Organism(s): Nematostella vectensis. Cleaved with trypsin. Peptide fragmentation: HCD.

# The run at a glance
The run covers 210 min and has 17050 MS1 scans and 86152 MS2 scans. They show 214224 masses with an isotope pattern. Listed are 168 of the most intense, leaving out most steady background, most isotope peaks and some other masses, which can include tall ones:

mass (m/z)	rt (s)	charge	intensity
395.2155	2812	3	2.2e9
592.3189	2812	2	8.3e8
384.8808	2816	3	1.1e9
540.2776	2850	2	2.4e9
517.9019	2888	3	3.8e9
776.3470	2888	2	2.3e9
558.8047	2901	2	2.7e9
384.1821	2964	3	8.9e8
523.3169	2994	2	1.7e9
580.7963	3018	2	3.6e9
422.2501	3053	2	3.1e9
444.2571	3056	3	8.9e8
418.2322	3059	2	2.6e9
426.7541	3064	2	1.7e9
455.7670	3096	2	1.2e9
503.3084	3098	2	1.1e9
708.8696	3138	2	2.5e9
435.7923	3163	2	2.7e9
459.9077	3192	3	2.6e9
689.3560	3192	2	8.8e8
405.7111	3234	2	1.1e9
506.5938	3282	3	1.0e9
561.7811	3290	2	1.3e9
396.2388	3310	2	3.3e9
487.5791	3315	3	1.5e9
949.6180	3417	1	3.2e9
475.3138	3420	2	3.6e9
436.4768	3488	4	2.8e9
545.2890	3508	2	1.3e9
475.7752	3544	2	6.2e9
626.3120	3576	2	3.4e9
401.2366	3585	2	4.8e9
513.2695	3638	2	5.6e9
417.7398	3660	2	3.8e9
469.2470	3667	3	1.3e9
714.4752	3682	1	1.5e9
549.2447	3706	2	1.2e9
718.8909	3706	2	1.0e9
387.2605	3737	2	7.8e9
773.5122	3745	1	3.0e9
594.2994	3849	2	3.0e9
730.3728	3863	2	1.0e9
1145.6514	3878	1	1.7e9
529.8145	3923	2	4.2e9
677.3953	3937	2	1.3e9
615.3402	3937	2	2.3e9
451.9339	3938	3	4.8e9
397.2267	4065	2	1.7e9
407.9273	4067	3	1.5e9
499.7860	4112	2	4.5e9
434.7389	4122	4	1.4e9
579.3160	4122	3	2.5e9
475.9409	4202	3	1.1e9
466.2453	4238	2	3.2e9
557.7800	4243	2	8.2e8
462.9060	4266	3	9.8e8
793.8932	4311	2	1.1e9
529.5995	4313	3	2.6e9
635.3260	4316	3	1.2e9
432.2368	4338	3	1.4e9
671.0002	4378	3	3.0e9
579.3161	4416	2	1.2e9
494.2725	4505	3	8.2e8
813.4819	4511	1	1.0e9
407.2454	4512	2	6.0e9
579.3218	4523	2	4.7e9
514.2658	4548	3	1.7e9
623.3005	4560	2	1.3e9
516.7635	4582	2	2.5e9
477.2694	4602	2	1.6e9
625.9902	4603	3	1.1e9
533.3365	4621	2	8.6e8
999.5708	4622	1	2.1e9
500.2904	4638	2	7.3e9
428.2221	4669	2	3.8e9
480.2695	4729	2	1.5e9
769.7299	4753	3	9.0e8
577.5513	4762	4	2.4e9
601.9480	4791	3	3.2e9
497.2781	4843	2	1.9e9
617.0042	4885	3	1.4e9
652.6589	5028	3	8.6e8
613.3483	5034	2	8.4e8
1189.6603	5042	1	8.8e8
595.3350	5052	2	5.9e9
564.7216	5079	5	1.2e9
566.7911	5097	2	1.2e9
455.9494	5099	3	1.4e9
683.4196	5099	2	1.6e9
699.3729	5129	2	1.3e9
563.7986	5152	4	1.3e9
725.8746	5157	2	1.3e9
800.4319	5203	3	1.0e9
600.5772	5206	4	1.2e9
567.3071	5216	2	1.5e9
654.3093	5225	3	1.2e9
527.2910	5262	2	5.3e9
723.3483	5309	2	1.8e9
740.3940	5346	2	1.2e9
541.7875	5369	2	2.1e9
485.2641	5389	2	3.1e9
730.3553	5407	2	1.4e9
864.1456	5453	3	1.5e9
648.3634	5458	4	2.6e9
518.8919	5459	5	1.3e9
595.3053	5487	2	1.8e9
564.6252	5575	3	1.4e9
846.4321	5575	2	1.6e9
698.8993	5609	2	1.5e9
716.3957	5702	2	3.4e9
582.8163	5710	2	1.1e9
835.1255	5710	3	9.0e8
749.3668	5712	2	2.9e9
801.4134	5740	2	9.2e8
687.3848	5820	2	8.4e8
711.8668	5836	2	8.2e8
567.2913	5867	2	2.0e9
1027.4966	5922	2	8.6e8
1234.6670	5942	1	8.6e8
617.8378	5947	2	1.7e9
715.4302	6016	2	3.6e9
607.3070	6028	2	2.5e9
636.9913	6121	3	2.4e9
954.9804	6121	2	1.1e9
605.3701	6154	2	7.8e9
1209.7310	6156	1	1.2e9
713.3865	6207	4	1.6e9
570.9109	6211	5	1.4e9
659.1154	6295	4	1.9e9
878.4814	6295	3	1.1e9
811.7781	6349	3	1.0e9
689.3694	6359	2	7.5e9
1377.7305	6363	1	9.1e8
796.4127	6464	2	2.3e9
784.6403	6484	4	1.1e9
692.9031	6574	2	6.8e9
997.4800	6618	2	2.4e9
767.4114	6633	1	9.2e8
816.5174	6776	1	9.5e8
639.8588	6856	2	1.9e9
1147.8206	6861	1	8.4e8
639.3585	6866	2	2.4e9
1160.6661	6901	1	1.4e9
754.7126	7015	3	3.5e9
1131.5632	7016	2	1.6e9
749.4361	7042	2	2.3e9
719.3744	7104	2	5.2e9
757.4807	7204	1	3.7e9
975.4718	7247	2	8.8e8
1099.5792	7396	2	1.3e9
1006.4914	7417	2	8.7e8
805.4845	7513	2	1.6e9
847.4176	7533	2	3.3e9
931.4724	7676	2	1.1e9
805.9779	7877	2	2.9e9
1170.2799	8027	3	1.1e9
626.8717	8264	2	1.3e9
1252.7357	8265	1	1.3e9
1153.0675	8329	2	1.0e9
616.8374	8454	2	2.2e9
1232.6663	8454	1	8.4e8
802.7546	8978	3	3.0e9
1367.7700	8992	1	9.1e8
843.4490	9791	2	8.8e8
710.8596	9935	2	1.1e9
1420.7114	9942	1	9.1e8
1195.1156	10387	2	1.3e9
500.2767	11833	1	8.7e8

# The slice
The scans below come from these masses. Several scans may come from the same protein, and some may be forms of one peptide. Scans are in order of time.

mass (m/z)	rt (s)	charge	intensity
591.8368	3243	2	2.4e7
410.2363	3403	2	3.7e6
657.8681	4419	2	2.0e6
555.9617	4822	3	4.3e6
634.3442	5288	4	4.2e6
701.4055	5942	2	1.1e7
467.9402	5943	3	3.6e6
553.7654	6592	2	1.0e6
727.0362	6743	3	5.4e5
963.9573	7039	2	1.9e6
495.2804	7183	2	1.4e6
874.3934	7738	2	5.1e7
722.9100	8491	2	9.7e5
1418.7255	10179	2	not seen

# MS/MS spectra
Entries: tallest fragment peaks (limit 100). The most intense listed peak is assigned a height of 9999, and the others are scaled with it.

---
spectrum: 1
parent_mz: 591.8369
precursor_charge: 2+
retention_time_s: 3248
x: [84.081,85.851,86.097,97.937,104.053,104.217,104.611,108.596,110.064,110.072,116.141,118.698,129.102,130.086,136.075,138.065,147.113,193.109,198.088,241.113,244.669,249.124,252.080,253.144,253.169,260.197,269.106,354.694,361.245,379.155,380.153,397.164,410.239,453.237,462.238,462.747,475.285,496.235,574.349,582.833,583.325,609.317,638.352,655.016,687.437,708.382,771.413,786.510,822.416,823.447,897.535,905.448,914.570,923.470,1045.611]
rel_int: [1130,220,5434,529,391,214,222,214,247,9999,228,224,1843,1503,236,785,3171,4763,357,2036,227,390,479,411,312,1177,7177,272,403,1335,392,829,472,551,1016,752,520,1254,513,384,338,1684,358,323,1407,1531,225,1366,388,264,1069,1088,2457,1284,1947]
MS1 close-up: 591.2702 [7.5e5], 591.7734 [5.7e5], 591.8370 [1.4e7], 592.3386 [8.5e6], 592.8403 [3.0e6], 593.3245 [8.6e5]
Sequence: [Carbamyl]-FRKYIGDLK
Conf.: 0.40
Alternative assignments: something unlisted 0.60
Source protein: Kinetochore protein NDC80 (NEMVEDRAFT_v1g244257, A7SC81), if the peptide is right
Annotation: 84.081 -> immonium K-17; 86.097 -> immonium L/I; 129.102 -> y1-18; 130.086 -> y1-17; 136.075 -> immonium Y; 147.113 -> y1; 260.197 -> y2; 354.694 -> y6^2; 410.239 -> y7-17^2; 453.237 -> b7-18^2; 462.238 -> b7^2; 475.285 -> b3; 582.833 -> precursor-18^2; 583.325 -> precursor-17^2; 638.352 -> b4; 708.382 -> y6; 905.448 -> b7-18; 923.470 -> b7

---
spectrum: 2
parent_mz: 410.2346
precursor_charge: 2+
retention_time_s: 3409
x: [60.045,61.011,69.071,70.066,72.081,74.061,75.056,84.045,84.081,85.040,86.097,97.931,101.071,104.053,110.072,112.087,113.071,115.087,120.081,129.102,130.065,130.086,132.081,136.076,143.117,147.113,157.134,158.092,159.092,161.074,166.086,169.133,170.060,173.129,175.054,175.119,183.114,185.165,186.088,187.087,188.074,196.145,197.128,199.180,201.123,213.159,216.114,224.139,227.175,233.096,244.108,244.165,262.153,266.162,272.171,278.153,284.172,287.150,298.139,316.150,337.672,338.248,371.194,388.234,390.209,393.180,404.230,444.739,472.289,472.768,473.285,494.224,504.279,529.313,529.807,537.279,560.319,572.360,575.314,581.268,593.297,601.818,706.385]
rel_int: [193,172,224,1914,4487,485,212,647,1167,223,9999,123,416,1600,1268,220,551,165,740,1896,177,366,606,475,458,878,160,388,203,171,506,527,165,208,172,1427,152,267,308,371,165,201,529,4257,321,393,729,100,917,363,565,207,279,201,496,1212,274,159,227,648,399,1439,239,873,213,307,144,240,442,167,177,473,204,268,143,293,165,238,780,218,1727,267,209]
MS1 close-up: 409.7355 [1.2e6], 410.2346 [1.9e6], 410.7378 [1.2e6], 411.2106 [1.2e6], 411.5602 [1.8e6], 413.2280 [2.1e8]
Sequence: LIVTDMK
Conf.: 0.90
Alternative assignments: none
Source protein: Uncharacterized protein (NEMVEDRAFT_v1g247335, A7STM9)
Annotation: 72.081 -> immonium V; 74.061 -> immonium T; 84.081 -> immonium K-17; 86.097 -> immonium L/I; 104.053 -> immonium M; 129.102 -> y1-18; 130.086 -> y1-17; 147.113 -> y1; 173.129 -> VT-28 internal; 183.114 -> VT-18 internal; 185.165 -> IV-28 internal; 199.180 -> a2; 201.123 -> VT internal; 213.159 -> IV internal; 227.175 -> b2; 278.153 -> y2; 298.139 -> VTD-18 internal; 316.150 -> VTD internal; 393.180 -> y3; 494.224 -> y4; 593.297 -> y5; 706.385 -> y6

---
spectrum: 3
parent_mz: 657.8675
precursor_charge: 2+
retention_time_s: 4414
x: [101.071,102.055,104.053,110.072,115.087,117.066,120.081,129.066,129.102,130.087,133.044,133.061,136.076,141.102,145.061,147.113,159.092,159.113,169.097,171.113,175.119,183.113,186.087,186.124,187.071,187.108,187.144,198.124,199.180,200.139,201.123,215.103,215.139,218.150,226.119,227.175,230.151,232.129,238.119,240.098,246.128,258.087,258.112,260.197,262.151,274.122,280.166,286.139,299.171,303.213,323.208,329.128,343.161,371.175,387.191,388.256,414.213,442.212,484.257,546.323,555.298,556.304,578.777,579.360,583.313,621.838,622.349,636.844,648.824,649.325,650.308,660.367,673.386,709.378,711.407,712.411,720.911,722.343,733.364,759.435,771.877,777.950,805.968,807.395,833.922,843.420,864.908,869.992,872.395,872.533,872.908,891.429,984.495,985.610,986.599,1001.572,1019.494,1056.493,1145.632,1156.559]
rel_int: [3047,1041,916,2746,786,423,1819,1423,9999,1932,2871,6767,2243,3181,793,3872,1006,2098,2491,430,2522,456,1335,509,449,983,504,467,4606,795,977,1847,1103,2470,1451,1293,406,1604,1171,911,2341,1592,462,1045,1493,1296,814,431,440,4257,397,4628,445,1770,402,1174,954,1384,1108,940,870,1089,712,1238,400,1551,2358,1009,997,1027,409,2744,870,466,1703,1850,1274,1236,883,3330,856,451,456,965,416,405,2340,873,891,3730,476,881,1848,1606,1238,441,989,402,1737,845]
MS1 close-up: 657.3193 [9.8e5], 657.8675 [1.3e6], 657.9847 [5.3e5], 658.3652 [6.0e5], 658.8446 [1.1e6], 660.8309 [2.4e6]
Sequence: APC[Carbamidomethyl]ILVNSAGIAK isolated at M+1
Conf.: 0.99
Alternative assignments: none
Source protein: (3R)-3-hydroxyacyl-CoA dehydrogenase (NEMVEDRAFT_v1g241360, A7RXH2)
Annotation: 129.102 -> y1-18; 130.087 -> y1-17; 133.044 -> immonium C(cam); 141.102 -> a2; 147.113 -> y1; 169.097 -> b2; 200.139 -> y2-18; 201.123 -> y2-17; 218.150 -> y2; 329.128 -> b3; 371.175 -> PC[Carbamidomethyl]I internal; 388.256 -> y4; 442.212 -> b4; 484.257 -> PC[Carbamidomethyl]IL internal; 546.323 -> y6; 555.298 -> b5; 556.304 -> b5 iso1; 660.367 -> y7; 759.435 -> y8; 985.610 -> y10; 1145.632 -> y11

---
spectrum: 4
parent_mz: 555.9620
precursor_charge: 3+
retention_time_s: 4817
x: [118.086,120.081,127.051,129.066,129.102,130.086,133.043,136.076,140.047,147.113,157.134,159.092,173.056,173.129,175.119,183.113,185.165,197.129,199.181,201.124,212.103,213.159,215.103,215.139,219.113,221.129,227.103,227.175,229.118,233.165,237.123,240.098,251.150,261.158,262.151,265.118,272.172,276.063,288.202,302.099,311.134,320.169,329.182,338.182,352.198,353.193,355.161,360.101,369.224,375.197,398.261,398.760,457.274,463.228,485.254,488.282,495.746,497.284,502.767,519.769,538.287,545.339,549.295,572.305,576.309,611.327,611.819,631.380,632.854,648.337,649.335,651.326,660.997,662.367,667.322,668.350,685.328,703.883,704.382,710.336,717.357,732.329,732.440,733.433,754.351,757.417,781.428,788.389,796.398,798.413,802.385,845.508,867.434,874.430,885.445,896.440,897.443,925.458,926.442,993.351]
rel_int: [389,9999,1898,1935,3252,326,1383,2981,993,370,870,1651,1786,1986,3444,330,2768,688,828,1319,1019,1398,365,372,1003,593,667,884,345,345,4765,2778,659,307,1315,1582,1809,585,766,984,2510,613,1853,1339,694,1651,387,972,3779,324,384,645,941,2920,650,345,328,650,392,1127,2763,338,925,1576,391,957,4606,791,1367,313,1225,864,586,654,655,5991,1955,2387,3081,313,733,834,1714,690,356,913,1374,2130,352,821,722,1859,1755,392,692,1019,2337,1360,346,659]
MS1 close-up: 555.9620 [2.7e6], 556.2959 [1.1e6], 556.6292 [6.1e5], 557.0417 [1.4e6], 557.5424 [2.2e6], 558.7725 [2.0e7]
Sequence: SIHFAEISLGNQPPR
Conf.: 0.99
Alternative assignments: none
Source protein: Uncharacterized protein (NEMVEDRAFT_v1g247335, A7STM9)
Annotation: 120.081 -> immonium F; 173.129 -> a2; 175.119 -> y1; 183.113 -> b2-18; 201.124 -> b2; 272.172 -> y2; 320.169 -> b3-18; 338.182 -> b3; 352.198 -> y3-17; 369.224 -> y3; 485.254 -> b4; 497.284 -> y4; 538.287 -> b5-18; 611.327 -> y5; 649.335 -> b12^2; 651.326 -> y6-17; 667.322 -> b6-18; 668.350 -> y6; 685.328 -> b6; 781.428 -> y7; 798.413 -> b7; 867.434 -> b8-18; 885.445 -> b8

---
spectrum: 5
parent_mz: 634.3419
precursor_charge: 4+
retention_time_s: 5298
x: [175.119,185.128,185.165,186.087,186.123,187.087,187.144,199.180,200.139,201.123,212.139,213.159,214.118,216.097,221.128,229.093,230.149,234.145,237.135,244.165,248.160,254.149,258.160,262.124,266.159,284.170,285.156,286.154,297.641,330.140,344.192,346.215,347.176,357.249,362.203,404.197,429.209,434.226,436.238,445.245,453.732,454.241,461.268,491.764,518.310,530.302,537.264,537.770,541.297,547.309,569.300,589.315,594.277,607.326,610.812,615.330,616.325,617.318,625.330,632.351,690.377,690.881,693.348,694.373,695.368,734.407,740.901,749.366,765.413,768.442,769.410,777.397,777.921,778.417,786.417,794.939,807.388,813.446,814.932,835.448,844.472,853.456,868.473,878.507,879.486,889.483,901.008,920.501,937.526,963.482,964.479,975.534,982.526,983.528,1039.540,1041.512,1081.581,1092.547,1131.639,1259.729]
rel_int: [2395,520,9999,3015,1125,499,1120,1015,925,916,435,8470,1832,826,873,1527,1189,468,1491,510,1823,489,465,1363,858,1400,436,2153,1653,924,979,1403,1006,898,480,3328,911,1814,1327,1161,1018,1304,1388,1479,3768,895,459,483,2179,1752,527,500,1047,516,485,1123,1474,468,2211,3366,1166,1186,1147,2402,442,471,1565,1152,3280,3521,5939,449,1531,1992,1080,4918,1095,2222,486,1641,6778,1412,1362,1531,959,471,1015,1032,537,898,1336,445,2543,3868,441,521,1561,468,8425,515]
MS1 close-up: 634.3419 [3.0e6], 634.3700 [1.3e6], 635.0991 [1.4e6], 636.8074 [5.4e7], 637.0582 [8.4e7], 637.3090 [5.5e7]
Sequence: HTHFAVNVASSSEVKDLLQAIHK isolated at M+3
Conf.: 0.90
Alternative assignments: none
Source protein: (3R)-3-hydroxyacyl-CoA dehydrogenase (NEMVEDRAFT_v1g241360, A7RXH2)
Annotation: 262.124 -> b4^2; 266.159 -> y2-18; 284.170 -> y2; 297.641 -> b5^2; 347.176 -> b6^2; 404.197 -> b7^2; 453.732 -> b8^2; 594.277 -> b5; 693.348 -> b6; 734.407 -> y13^2; 769.410 -> y14-17^2; 777.921 -> y14^2; 778.417 -> y14^2 iso1; 807.388 -> b7; 813.446 -> y15^2

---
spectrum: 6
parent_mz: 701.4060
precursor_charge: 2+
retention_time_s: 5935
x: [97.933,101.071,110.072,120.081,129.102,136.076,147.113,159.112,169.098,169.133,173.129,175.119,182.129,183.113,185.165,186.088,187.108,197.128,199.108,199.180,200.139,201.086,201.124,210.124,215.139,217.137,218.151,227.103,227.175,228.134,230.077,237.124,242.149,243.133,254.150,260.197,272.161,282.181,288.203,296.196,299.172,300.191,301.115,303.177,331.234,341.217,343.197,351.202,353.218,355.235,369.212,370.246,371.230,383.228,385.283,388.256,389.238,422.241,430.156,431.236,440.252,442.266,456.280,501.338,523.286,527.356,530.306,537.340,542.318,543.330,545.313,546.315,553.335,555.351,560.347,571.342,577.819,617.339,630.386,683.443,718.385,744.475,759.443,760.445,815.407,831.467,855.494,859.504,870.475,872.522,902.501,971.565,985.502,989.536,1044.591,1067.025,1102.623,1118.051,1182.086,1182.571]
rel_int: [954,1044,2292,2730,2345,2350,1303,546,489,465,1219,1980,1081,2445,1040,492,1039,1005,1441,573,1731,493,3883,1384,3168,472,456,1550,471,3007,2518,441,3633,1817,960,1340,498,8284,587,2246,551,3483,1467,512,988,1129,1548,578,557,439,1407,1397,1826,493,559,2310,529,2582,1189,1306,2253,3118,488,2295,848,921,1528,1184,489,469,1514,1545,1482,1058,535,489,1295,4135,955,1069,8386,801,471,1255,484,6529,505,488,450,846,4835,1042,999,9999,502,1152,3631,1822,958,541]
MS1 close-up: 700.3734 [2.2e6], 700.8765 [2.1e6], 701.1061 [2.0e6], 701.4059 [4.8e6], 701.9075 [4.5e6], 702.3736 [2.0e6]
Sequence: LSVLSAITSVQQR
Conf.: 0.99
Alternative assignments: none
Source protein: Eukaryotic peptide chain release factor subunit 1 (NEMVEDRAFT_v1g185421, A7S428)
Annotation: 101.071 -> immonium Q; 159.112 -> SV-28 internal; 169.098 -> SV-18 internal; 173.129 -> a2; 175.119 -> y1; 183.113 -> b2-18; 187.108 -> SV internal; 197.128 -> IT-18 internal; 200.139 -> VQ-28 internal; 201.124 -> b2; 215.139 -> IT internal; 228.134 -> VQ internal; 254.150 -> LSA-18 internal; 272.161 -> LSA internal; 282.181 -> b3-18; 300.191 -> b3; 303.177 -> y2; 371.230 -> VLSA internal; 431.236 -> y3; 530.306 -> y4; 553.335 -> b6-18; 571.342 -> b6; 617.339 -> y5; 718.385 -> y6; 831.467 -> y7; 902.501 -> y8; 971.565 -> b10; 989.536 -> y9; 1102.623 -> y10

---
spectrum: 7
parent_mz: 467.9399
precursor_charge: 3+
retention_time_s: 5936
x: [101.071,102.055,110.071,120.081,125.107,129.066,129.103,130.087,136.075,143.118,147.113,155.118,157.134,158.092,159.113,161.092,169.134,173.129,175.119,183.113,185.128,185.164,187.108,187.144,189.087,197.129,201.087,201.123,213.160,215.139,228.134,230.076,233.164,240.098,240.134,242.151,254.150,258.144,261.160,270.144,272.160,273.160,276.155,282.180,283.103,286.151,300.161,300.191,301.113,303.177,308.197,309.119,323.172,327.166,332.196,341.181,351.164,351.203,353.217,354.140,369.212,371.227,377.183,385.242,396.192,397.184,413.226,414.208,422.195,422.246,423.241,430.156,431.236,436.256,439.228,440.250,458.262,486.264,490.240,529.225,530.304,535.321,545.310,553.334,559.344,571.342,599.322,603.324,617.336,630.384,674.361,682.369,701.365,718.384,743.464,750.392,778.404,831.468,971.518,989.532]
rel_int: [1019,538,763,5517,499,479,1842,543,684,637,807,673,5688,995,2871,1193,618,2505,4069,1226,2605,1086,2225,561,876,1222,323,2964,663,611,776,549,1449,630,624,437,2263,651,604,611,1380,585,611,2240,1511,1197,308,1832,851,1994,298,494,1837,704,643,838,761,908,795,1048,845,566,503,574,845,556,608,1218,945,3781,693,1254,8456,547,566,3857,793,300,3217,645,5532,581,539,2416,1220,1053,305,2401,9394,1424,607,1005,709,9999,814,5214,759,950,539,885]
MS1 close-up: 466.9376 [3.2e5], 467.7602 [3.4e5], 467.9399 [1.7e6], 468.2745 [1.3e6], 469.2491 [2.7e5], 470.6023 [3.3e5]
The same neutral mass as scan 6, in a different charge state and at about the same time. Shared peaks include that scan's y1, y2, y3, y4, y5, y6, y7 and y9.
Sequence: LSVLSAITSVQQR
Conf.: 0.99
Alternative assignments: none
Source protein: Eukaryotic peptide chain release factor subunit 1 (NEMVEDRAFT_v1g185421, A7S428)
Annotation: 101.071 -> immonium Q; 158.092 -> y1-17; 173.129 -> a2; 175.119 -> y1; 183.113 -> b2-18; 201.123 -> b2; 254.150 -> LSA-18 internal; 272.160 -> LSA internal; 282.180 -> b3-18; 286.151 -> y2-17; 300.191 -> b3; 303.177 -> y2; 371.227 -> VLSA internal; 385.242 -> LSAI internal; 413.226 -> y3-18; 414.208 -> y3-17; 431.236 -> y3; 486.264 -> y9-18^2; 530.304 -> y4; 553.334 -> b6-18; 571.342 -> b6; 599.322 -> y5-18; 617.336 -> y5; 718.384 -> y6; 831.468 -> y7; 971.518 -> y9-18; 989.532 -> y9

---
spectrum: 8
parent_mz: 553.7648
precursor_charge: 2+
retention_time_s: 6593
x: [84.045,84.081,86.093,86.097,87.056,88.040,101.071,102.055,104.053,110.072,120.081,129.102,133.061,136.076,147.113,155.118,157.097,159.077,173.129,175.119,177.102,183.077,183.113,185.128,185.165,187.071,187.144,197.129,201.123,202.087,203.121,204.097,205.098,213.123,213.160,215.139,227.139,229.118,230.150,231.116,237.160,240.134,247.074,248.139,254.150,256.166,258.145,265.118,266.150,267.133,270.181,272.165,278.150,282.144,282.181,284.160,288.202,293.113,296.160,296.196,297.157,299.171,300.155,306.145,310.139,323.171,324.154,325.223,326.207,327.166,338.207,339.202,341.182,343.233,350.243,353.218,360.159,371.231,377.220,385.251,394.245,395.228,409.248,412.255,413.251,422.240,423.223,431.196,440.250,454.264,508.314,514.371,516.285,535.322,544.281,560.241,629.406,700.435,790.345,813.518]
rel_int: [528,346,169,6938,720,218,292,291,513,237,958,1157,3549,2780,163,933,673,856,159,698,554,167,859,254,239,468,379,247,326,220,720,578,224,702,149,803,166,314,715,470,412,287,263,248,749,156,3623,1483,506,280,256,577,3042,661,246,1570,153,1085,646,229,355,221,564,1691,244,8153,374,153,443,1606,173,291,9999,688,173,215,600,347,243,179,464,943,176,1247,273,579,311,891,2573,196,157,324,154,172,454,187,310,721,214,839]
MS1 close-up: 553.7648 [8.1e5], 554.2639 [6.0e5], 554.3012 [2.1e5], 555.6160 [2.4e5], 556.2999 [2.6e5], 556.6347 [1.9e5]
Sequence: MVEAIMDLAN
Conf.: 0.85
Alternative assignments: something unlisted 0.15
Source protein: DJ-1/PfpI domain-containing protein (NEMVEDRAFT_v1g176647, A7T5R8)
Annotation: 84.045 -> immonium E-18; 86.097 -> immonium L/I; 87.056 -> immonium N; 88.040 -> immonium D; 102.055 -> immonium E; 104.053 -> immonium M; 133.061 -> y1; 187.071 -> y2-17; 203.121 -> a2; 204.097 -> y2; 231.116 -> b2; 299.171 -> y3-18; 300.155 -> y3-17; 360.159 -> b3; 431.196 -> b4; 516.285 -> a5; 544.281 -> b5; 790.345 -> b7

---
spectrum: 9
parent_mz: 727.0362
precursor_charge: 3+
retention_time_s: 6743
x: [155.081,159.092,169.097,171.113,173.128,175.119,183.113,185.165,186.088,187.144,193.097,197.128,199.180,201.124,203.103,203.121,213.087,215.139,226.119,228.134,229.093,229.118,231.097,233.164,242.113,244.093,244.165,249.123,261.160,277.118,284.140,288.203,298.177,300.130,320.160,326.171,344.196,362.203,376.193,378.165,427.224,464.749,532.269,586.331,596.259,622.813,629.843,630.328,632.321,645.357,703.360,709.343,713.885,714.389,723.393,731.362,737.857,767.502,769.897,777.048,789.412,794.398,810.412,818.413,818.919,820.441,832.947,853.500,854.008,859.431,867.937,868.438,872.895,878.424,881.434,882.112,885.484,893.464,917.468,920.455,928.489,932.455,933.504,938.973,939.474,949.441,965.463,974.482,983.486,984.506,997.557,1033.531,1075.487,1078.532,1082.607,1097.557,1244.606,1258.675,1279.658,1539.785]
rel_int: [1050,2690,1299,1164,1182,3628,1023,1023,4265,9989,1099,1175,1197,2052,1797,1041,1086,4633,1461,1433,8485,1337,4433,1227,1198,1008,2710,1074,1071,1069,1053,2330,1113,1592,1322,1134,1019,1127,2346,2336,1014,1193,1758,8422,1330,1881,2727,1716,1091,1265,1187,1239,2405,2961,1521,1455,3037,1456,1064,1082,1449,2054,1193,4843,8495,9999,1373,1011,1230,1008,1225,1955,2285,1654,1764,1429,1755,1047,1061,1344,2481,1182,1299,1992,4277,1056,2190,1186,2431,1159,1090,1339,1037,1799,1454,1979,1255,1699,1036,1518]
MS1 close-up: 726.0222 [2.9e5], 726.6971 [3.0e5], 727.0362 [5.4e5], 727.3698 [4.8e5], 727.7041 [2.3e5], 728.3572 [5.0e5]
Sequence: TLTEFLTEFNYPHPISNR
Conf.: 0.90
Alternative assignments: none
Source protein: Kinetochore protein NDC80 (NEMVEDRAFT_v1g244257, A7SC81)
Annotation: 175.119 -> y1; 187.144 -> a2; 197.128 -> b2-18; 215.139 -> b2; 298.177 -> b3-18; 362.203 -> y6^2; 376.193 -> y3; 378.165 -> TEF internal; 427.224 -> b4-18; 586.331 -> y5; 622.813 -> y10^2; 723.393 -> y6; 737.857 -> y12^2; 794.398 -> y13^2; 820.441 -> y7; 867.937 -> y14^2; 868.438 -> y14^2 iso1; 917.468 -> b8-18; 932.455 -> y15^2; 1097.557 -> y9; 1244.606 -> y10

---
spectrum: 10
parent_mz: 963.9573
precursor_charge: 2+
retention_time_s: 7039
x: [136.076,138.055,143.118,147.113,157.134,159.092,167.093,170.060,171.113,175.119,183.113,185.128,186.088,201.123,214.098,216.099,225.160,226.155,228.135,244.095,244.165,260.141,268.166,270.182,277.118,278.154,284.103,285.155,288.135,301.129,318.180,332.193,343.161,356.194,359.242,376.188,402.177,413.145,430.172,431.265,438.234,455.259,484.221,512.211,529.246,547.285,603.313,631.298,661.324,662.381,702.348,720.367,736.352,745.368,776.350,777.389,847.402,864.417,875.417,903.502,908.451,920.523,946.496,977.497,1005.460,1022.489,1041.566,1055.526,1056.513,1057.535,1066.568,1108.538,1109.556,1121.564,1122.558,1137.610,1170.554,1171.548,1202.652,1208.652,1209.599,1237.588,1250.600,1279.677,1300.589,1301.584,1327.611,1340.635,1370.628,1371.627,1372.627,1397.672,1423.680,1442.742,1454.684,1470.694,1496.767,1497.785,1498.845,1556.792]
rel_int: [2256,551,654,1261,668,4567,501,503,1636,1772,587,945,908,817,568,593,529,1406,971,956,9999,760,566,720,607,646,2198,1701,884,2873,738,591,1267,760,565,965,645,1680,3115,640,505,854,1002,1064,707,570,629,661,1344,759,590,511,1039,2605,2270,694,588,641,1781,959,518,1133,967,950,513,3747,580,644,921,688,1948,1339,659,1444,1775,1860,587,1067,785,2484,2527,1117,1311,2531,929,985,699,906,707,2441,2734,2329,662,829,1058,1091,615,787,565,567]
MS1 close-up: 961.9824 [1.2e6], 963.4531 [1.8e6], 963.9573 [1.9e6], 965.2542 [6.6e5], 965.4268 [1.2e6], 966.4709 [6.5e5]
Sequence: WNEVFEVFVDNSQGQK isolated at M+1
Conf.: 0.99
Alternative assignments: none
Source protein: Uncharacterized protein (NEMVEDRAFT_v1g247335, A7STM9)
Annotation: 147.113 -> y1; 159.092 -> immonium W; 284.103 -> b2-17; 301.129 -> b2; 332.193 -> y3; 343.161 -> NEV internal; 376.188 -> EVF internal; 402.177 -> a3; 413.145 -> b3-17; 430.172 -> b3; 512.211 -> b4-17; 529.246 -> b4; 547.285 -> y5; 661.324 -> y6; 776.350 -> y7; 875.417 -> y8; 1005.460 -> y9-17; 1022.489 -> y9; 1121.564 -> y10; 1122.558 -> y10 iso1; 1250.600 -> y11; 1397.672 -> y12

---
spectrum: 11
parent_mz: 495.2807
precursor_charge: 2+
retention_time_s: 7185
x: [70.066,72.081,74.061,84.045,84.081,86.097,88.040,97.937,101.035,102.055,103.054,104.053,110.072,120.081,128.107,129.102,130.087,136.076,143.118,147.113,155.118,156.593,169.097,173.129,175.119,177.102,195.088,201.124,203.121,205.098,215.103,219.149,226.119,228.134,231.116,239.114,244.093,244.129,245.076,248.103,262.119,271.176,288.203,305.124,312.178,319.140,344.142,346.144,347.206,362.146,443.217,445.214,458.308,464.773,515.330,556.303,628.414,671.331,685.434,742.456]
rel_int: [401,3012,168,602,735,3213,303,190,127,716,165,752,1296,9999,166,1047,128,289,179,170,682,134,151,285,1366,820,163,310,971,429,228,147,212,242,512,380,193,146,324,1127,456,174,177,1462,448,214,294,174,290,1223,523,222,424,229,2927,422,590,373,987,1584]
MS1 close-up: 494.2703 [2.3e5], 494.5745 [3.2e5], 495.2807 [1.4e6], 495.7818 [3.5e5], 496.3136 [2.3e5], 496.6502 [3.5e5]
Sequence: [Carbamyl]-GFGGIGGILR
Conf.: 0.90
Alternative assignments: none
Source protein: Eukaryotic peptide chain release factor subunit 1 (NEMVEDRAFT_v1g185421, A7S428)
Annotation: 86.097 -> immonium L/I; 101.035 -> b1; 120.081 -> immonium F; 175.119 -> y1; 177.102 -> FG-28 internal; 205.098 -> FG internal; 228.134 -> GGI internal; 248.103 -> b2; 262.119 -> FGG internal; 271.176 -> y2-17; 288.203 -> y2; 305.124 -> b3; 362.146 -> b4; 458.308 -> y4; 515.330 -> y5; 628.414 -> y6; 685.434 -> y7; 742.456 -> y8

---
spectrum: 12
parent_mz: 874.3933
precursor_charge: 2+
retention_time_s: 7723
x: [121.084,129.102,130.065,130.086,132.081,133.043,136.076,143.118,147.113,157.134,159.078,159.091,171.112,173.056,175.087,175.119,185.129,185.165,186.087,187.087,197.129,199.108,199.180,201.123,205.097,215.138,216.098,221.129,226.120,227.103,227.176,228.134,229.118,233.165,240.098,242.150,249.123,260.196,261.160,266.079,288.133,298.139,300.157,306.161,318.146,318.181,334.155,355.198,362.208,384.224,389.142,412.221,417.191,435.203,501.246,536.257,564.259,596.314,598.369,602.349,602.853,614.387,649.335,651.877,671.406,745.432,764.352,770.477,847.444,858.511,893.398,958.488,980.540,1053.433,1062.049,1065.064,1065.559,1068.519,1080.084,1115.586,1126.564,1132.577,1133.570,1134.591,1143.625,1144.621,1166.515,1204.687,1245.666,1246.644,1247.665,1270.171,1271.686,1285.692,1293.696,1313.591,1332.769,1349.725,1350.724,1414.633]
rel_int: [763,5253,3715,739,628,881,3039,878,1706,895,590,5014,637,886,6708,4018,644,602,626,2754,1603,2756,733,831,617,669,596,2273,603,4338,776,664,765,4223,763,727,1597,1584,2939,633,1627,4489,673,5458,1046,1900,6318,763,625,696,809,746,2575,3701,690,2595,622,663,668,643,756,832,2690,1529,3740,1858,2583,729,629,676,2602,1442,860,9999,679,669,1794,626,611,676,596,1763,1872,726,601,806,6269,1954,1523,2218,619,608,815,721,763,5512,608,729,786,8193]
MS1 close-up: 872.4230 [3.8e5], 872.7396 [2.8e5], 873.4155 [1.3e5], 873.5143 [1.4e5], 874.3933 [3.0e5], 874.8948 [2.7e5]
Sequence: no reliable match

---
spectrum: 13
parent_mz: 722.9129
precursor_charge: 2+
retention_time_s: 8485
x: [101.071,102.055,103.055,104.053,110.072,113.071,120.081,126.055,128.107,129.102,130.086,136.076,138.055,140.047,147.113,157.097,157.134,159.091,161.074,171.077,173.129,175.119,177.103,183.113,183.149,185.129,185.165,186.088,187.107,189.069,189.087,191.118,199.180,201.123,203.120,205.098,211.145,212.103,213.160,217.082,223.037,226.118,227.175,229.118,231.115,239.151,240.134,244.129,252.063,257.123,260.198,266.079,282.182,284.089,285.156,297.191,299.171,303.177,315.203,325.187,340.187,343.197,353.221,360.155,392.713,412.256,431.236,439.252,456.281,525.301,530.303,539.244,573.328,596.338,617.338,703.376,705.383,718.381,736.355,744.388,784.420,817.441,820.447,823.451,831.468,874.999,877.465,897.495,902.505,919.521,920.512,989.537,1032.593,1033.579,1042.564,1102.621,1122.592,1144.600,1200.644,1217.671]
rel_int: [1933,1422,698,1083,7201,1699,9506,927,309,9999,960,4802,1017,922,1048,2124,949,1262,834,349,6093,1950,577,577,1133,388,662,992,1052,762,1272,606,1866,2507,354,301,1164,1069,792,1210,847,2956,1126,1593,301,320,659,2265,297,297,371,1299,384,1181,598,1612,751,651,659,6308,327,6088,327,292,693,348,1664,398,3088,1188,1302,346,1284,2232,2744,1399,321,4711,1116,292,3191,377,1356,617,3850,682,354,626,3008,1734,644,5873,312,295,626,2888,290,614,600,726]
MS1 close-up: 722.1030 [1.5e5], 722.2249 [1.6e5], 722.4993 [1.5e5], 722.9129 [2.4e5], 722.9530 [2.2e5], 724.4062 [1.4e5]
Compared with scan 7, the neutral mass is about 43.01 Da heavier. Shared peaks include that scan's y1, y2, y3, y4, y5, y6, y7 and y9. Shifted by that mass: that scan's b2 to 244.129, b3 to 343.197.
Sequence: [Carbamyl]-LSVLSAITSVQQR
Conf.: 0.90
Alternative assignments: none
Source protein: Eukaryotic peptide chain release factor subunit 1 (NEMVEDRAFT_v1g185421, A7S428)
Annotation: 101.071 -> immonium Q; 129.102 -> a1; 157.097 -> b1; 157.134 -> AI-28 internal; 171.077 -> TS-18 internal; 173.129 -> LS-28 internal; 175.119 -> y1; 183.113 -> LS-18 internal; 185.129 -> AI internal; 185.165 -> VL-28 internal; 187.107 -> SV internal; 189.087 -> TS internal; 201.123 -> LS internal; 213.160 -> VL internal; 226.118 -> b2-18; 244.129 -> b2; 257.123 -> QQ internal; 303.177 -> y2; 315.203 -> a3; 325.187 -> b3-18; 343.197 -> b3; 431.236 -> y3; 456.281 -> b4; 525.301 -> b5-18; 530.303 -> y4; 596.338 -> b6-18; 617.338 -> y5; 718.381 -> y6; 831.468 -> y7; 897.495 -> b9-18; 902.505 -> y8; 989.537 -> y9; 1102.621 -> y10

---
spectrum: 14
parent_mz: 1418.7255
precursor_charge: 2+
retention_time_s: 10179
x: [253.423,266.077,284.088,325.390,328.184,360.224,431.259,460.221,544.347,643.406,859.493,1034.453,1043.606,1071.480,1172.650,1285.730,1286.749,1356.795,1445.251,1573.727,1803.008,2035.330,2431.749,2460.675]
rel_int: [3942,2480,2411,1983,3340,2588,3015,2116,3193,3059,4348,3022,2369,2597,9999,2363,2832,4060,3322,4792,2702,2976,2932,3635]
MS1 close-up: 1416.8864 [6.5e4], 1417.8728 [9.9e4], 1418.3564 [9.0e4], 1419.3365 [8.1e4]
Sequence: LVDVSYGGENGFNQAIELASEVLANVK
Conf.: 0.90
Alternative assignments: none
Source protein: Eukaryotic peptide chain release factor subunit 1 (NEMVEDRAFT_v1g185421, A7S428)
Annotation: 328.184 -> b3; 360.224 -> y3; 431.259 -> y4; 544.347 -> y5; 643.406 -> y6; 859.493 -> y8; 1043.606 -> y10; 1172.650 -> y11; 1285.730 -> y12; 1356.795 -> y13

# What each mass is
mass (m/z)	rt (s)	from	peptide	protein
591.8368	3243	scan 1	[Carbamyl]-FRKYIGDLK (only a guess)	Kinetochore protein NDC80 (A7SC81), if the peptide is right
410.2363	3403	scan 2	LIVTDMK	Uncharacterized protein (A7STM9)
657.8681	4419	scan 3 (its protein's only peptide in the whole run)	APC[Carbamidomethyl]ILVNSAGIAK isolated at M+1	(3R)-3-hydroxyacyl-CoA dehydrogenase (A7RXH2) (rests on one peptide)
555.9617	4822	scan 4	SIHFAEISLGNQPPR	Uncharacterized protein (A7STM9)
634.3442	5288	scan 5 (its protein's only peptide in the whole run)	HTHFAVNVASSSEVKDLLQAIHK isolated at M+3	(3R)-3-hydroxyacyl-CoA dehydrogenase (A7RXH2) (rests on one peptide)
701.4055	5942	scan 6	LSVLSAITSVQQR	Eukaryotic peptide chain release factor subunit 1 (A7S428)
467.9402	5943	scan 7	LSVLSAITSVQQR	Eukaryotic peptide chain release factor subunit 1 (A7S428)
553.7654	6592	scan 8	MVEAIMDLAN	DJ-1/PfpI domain-containing protein (A7T5R8)
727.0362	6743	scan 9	TLTEFLTEFNYPHPISNR	Kinetochore protein NDC80 (A7SC81)
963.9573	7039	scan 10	WNEVFEVFVDNSQGQK isolated at M+1	Uncharacterized protein (A7STM9)
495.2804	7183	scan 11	[Carbamyl]-GFGGIGGILR	Eukaryotic peptide chain release factor subunit 1 (A7S428)
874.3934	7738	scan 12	not assigned	-
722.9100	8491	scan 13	[Carbamyl]-LSVLSAITSVQQR	Eukaryotic peptide chain release factor subunit 1 (A7S428)
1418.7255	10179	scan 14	LVDVSYGGENGFNQAIELASEVLANVK	Eukaryotic peptide chain release factor subunit 1 (A7S428)

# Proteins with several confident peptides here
- Scans 2, 4 and 10: 3 peptides of Uncharacterized protein (NEMVEDRAFT_v1g247335, A7STM9). These scans cover residues 168-182, 367-382 and 647-653 of its 762 residues.
- Scans 3 and 5: 2 peptides of (3R)-3-hydroxyacyl-CoA dehydrogenase (NEMVEDRAFT_v1g241360, A7RXH2). These scans cover residues 63-85 and 90-102 of its 256 residues.
- Scans 6, 7, 11, 13 and 14: 3 peptides of Eukaryotic peptide chain release factor subunit 1 (NEMVEDRAFT_v1g185421, A7S428). These scans cover residues 70-82, 254-280 and 406-415 of its 438 residues.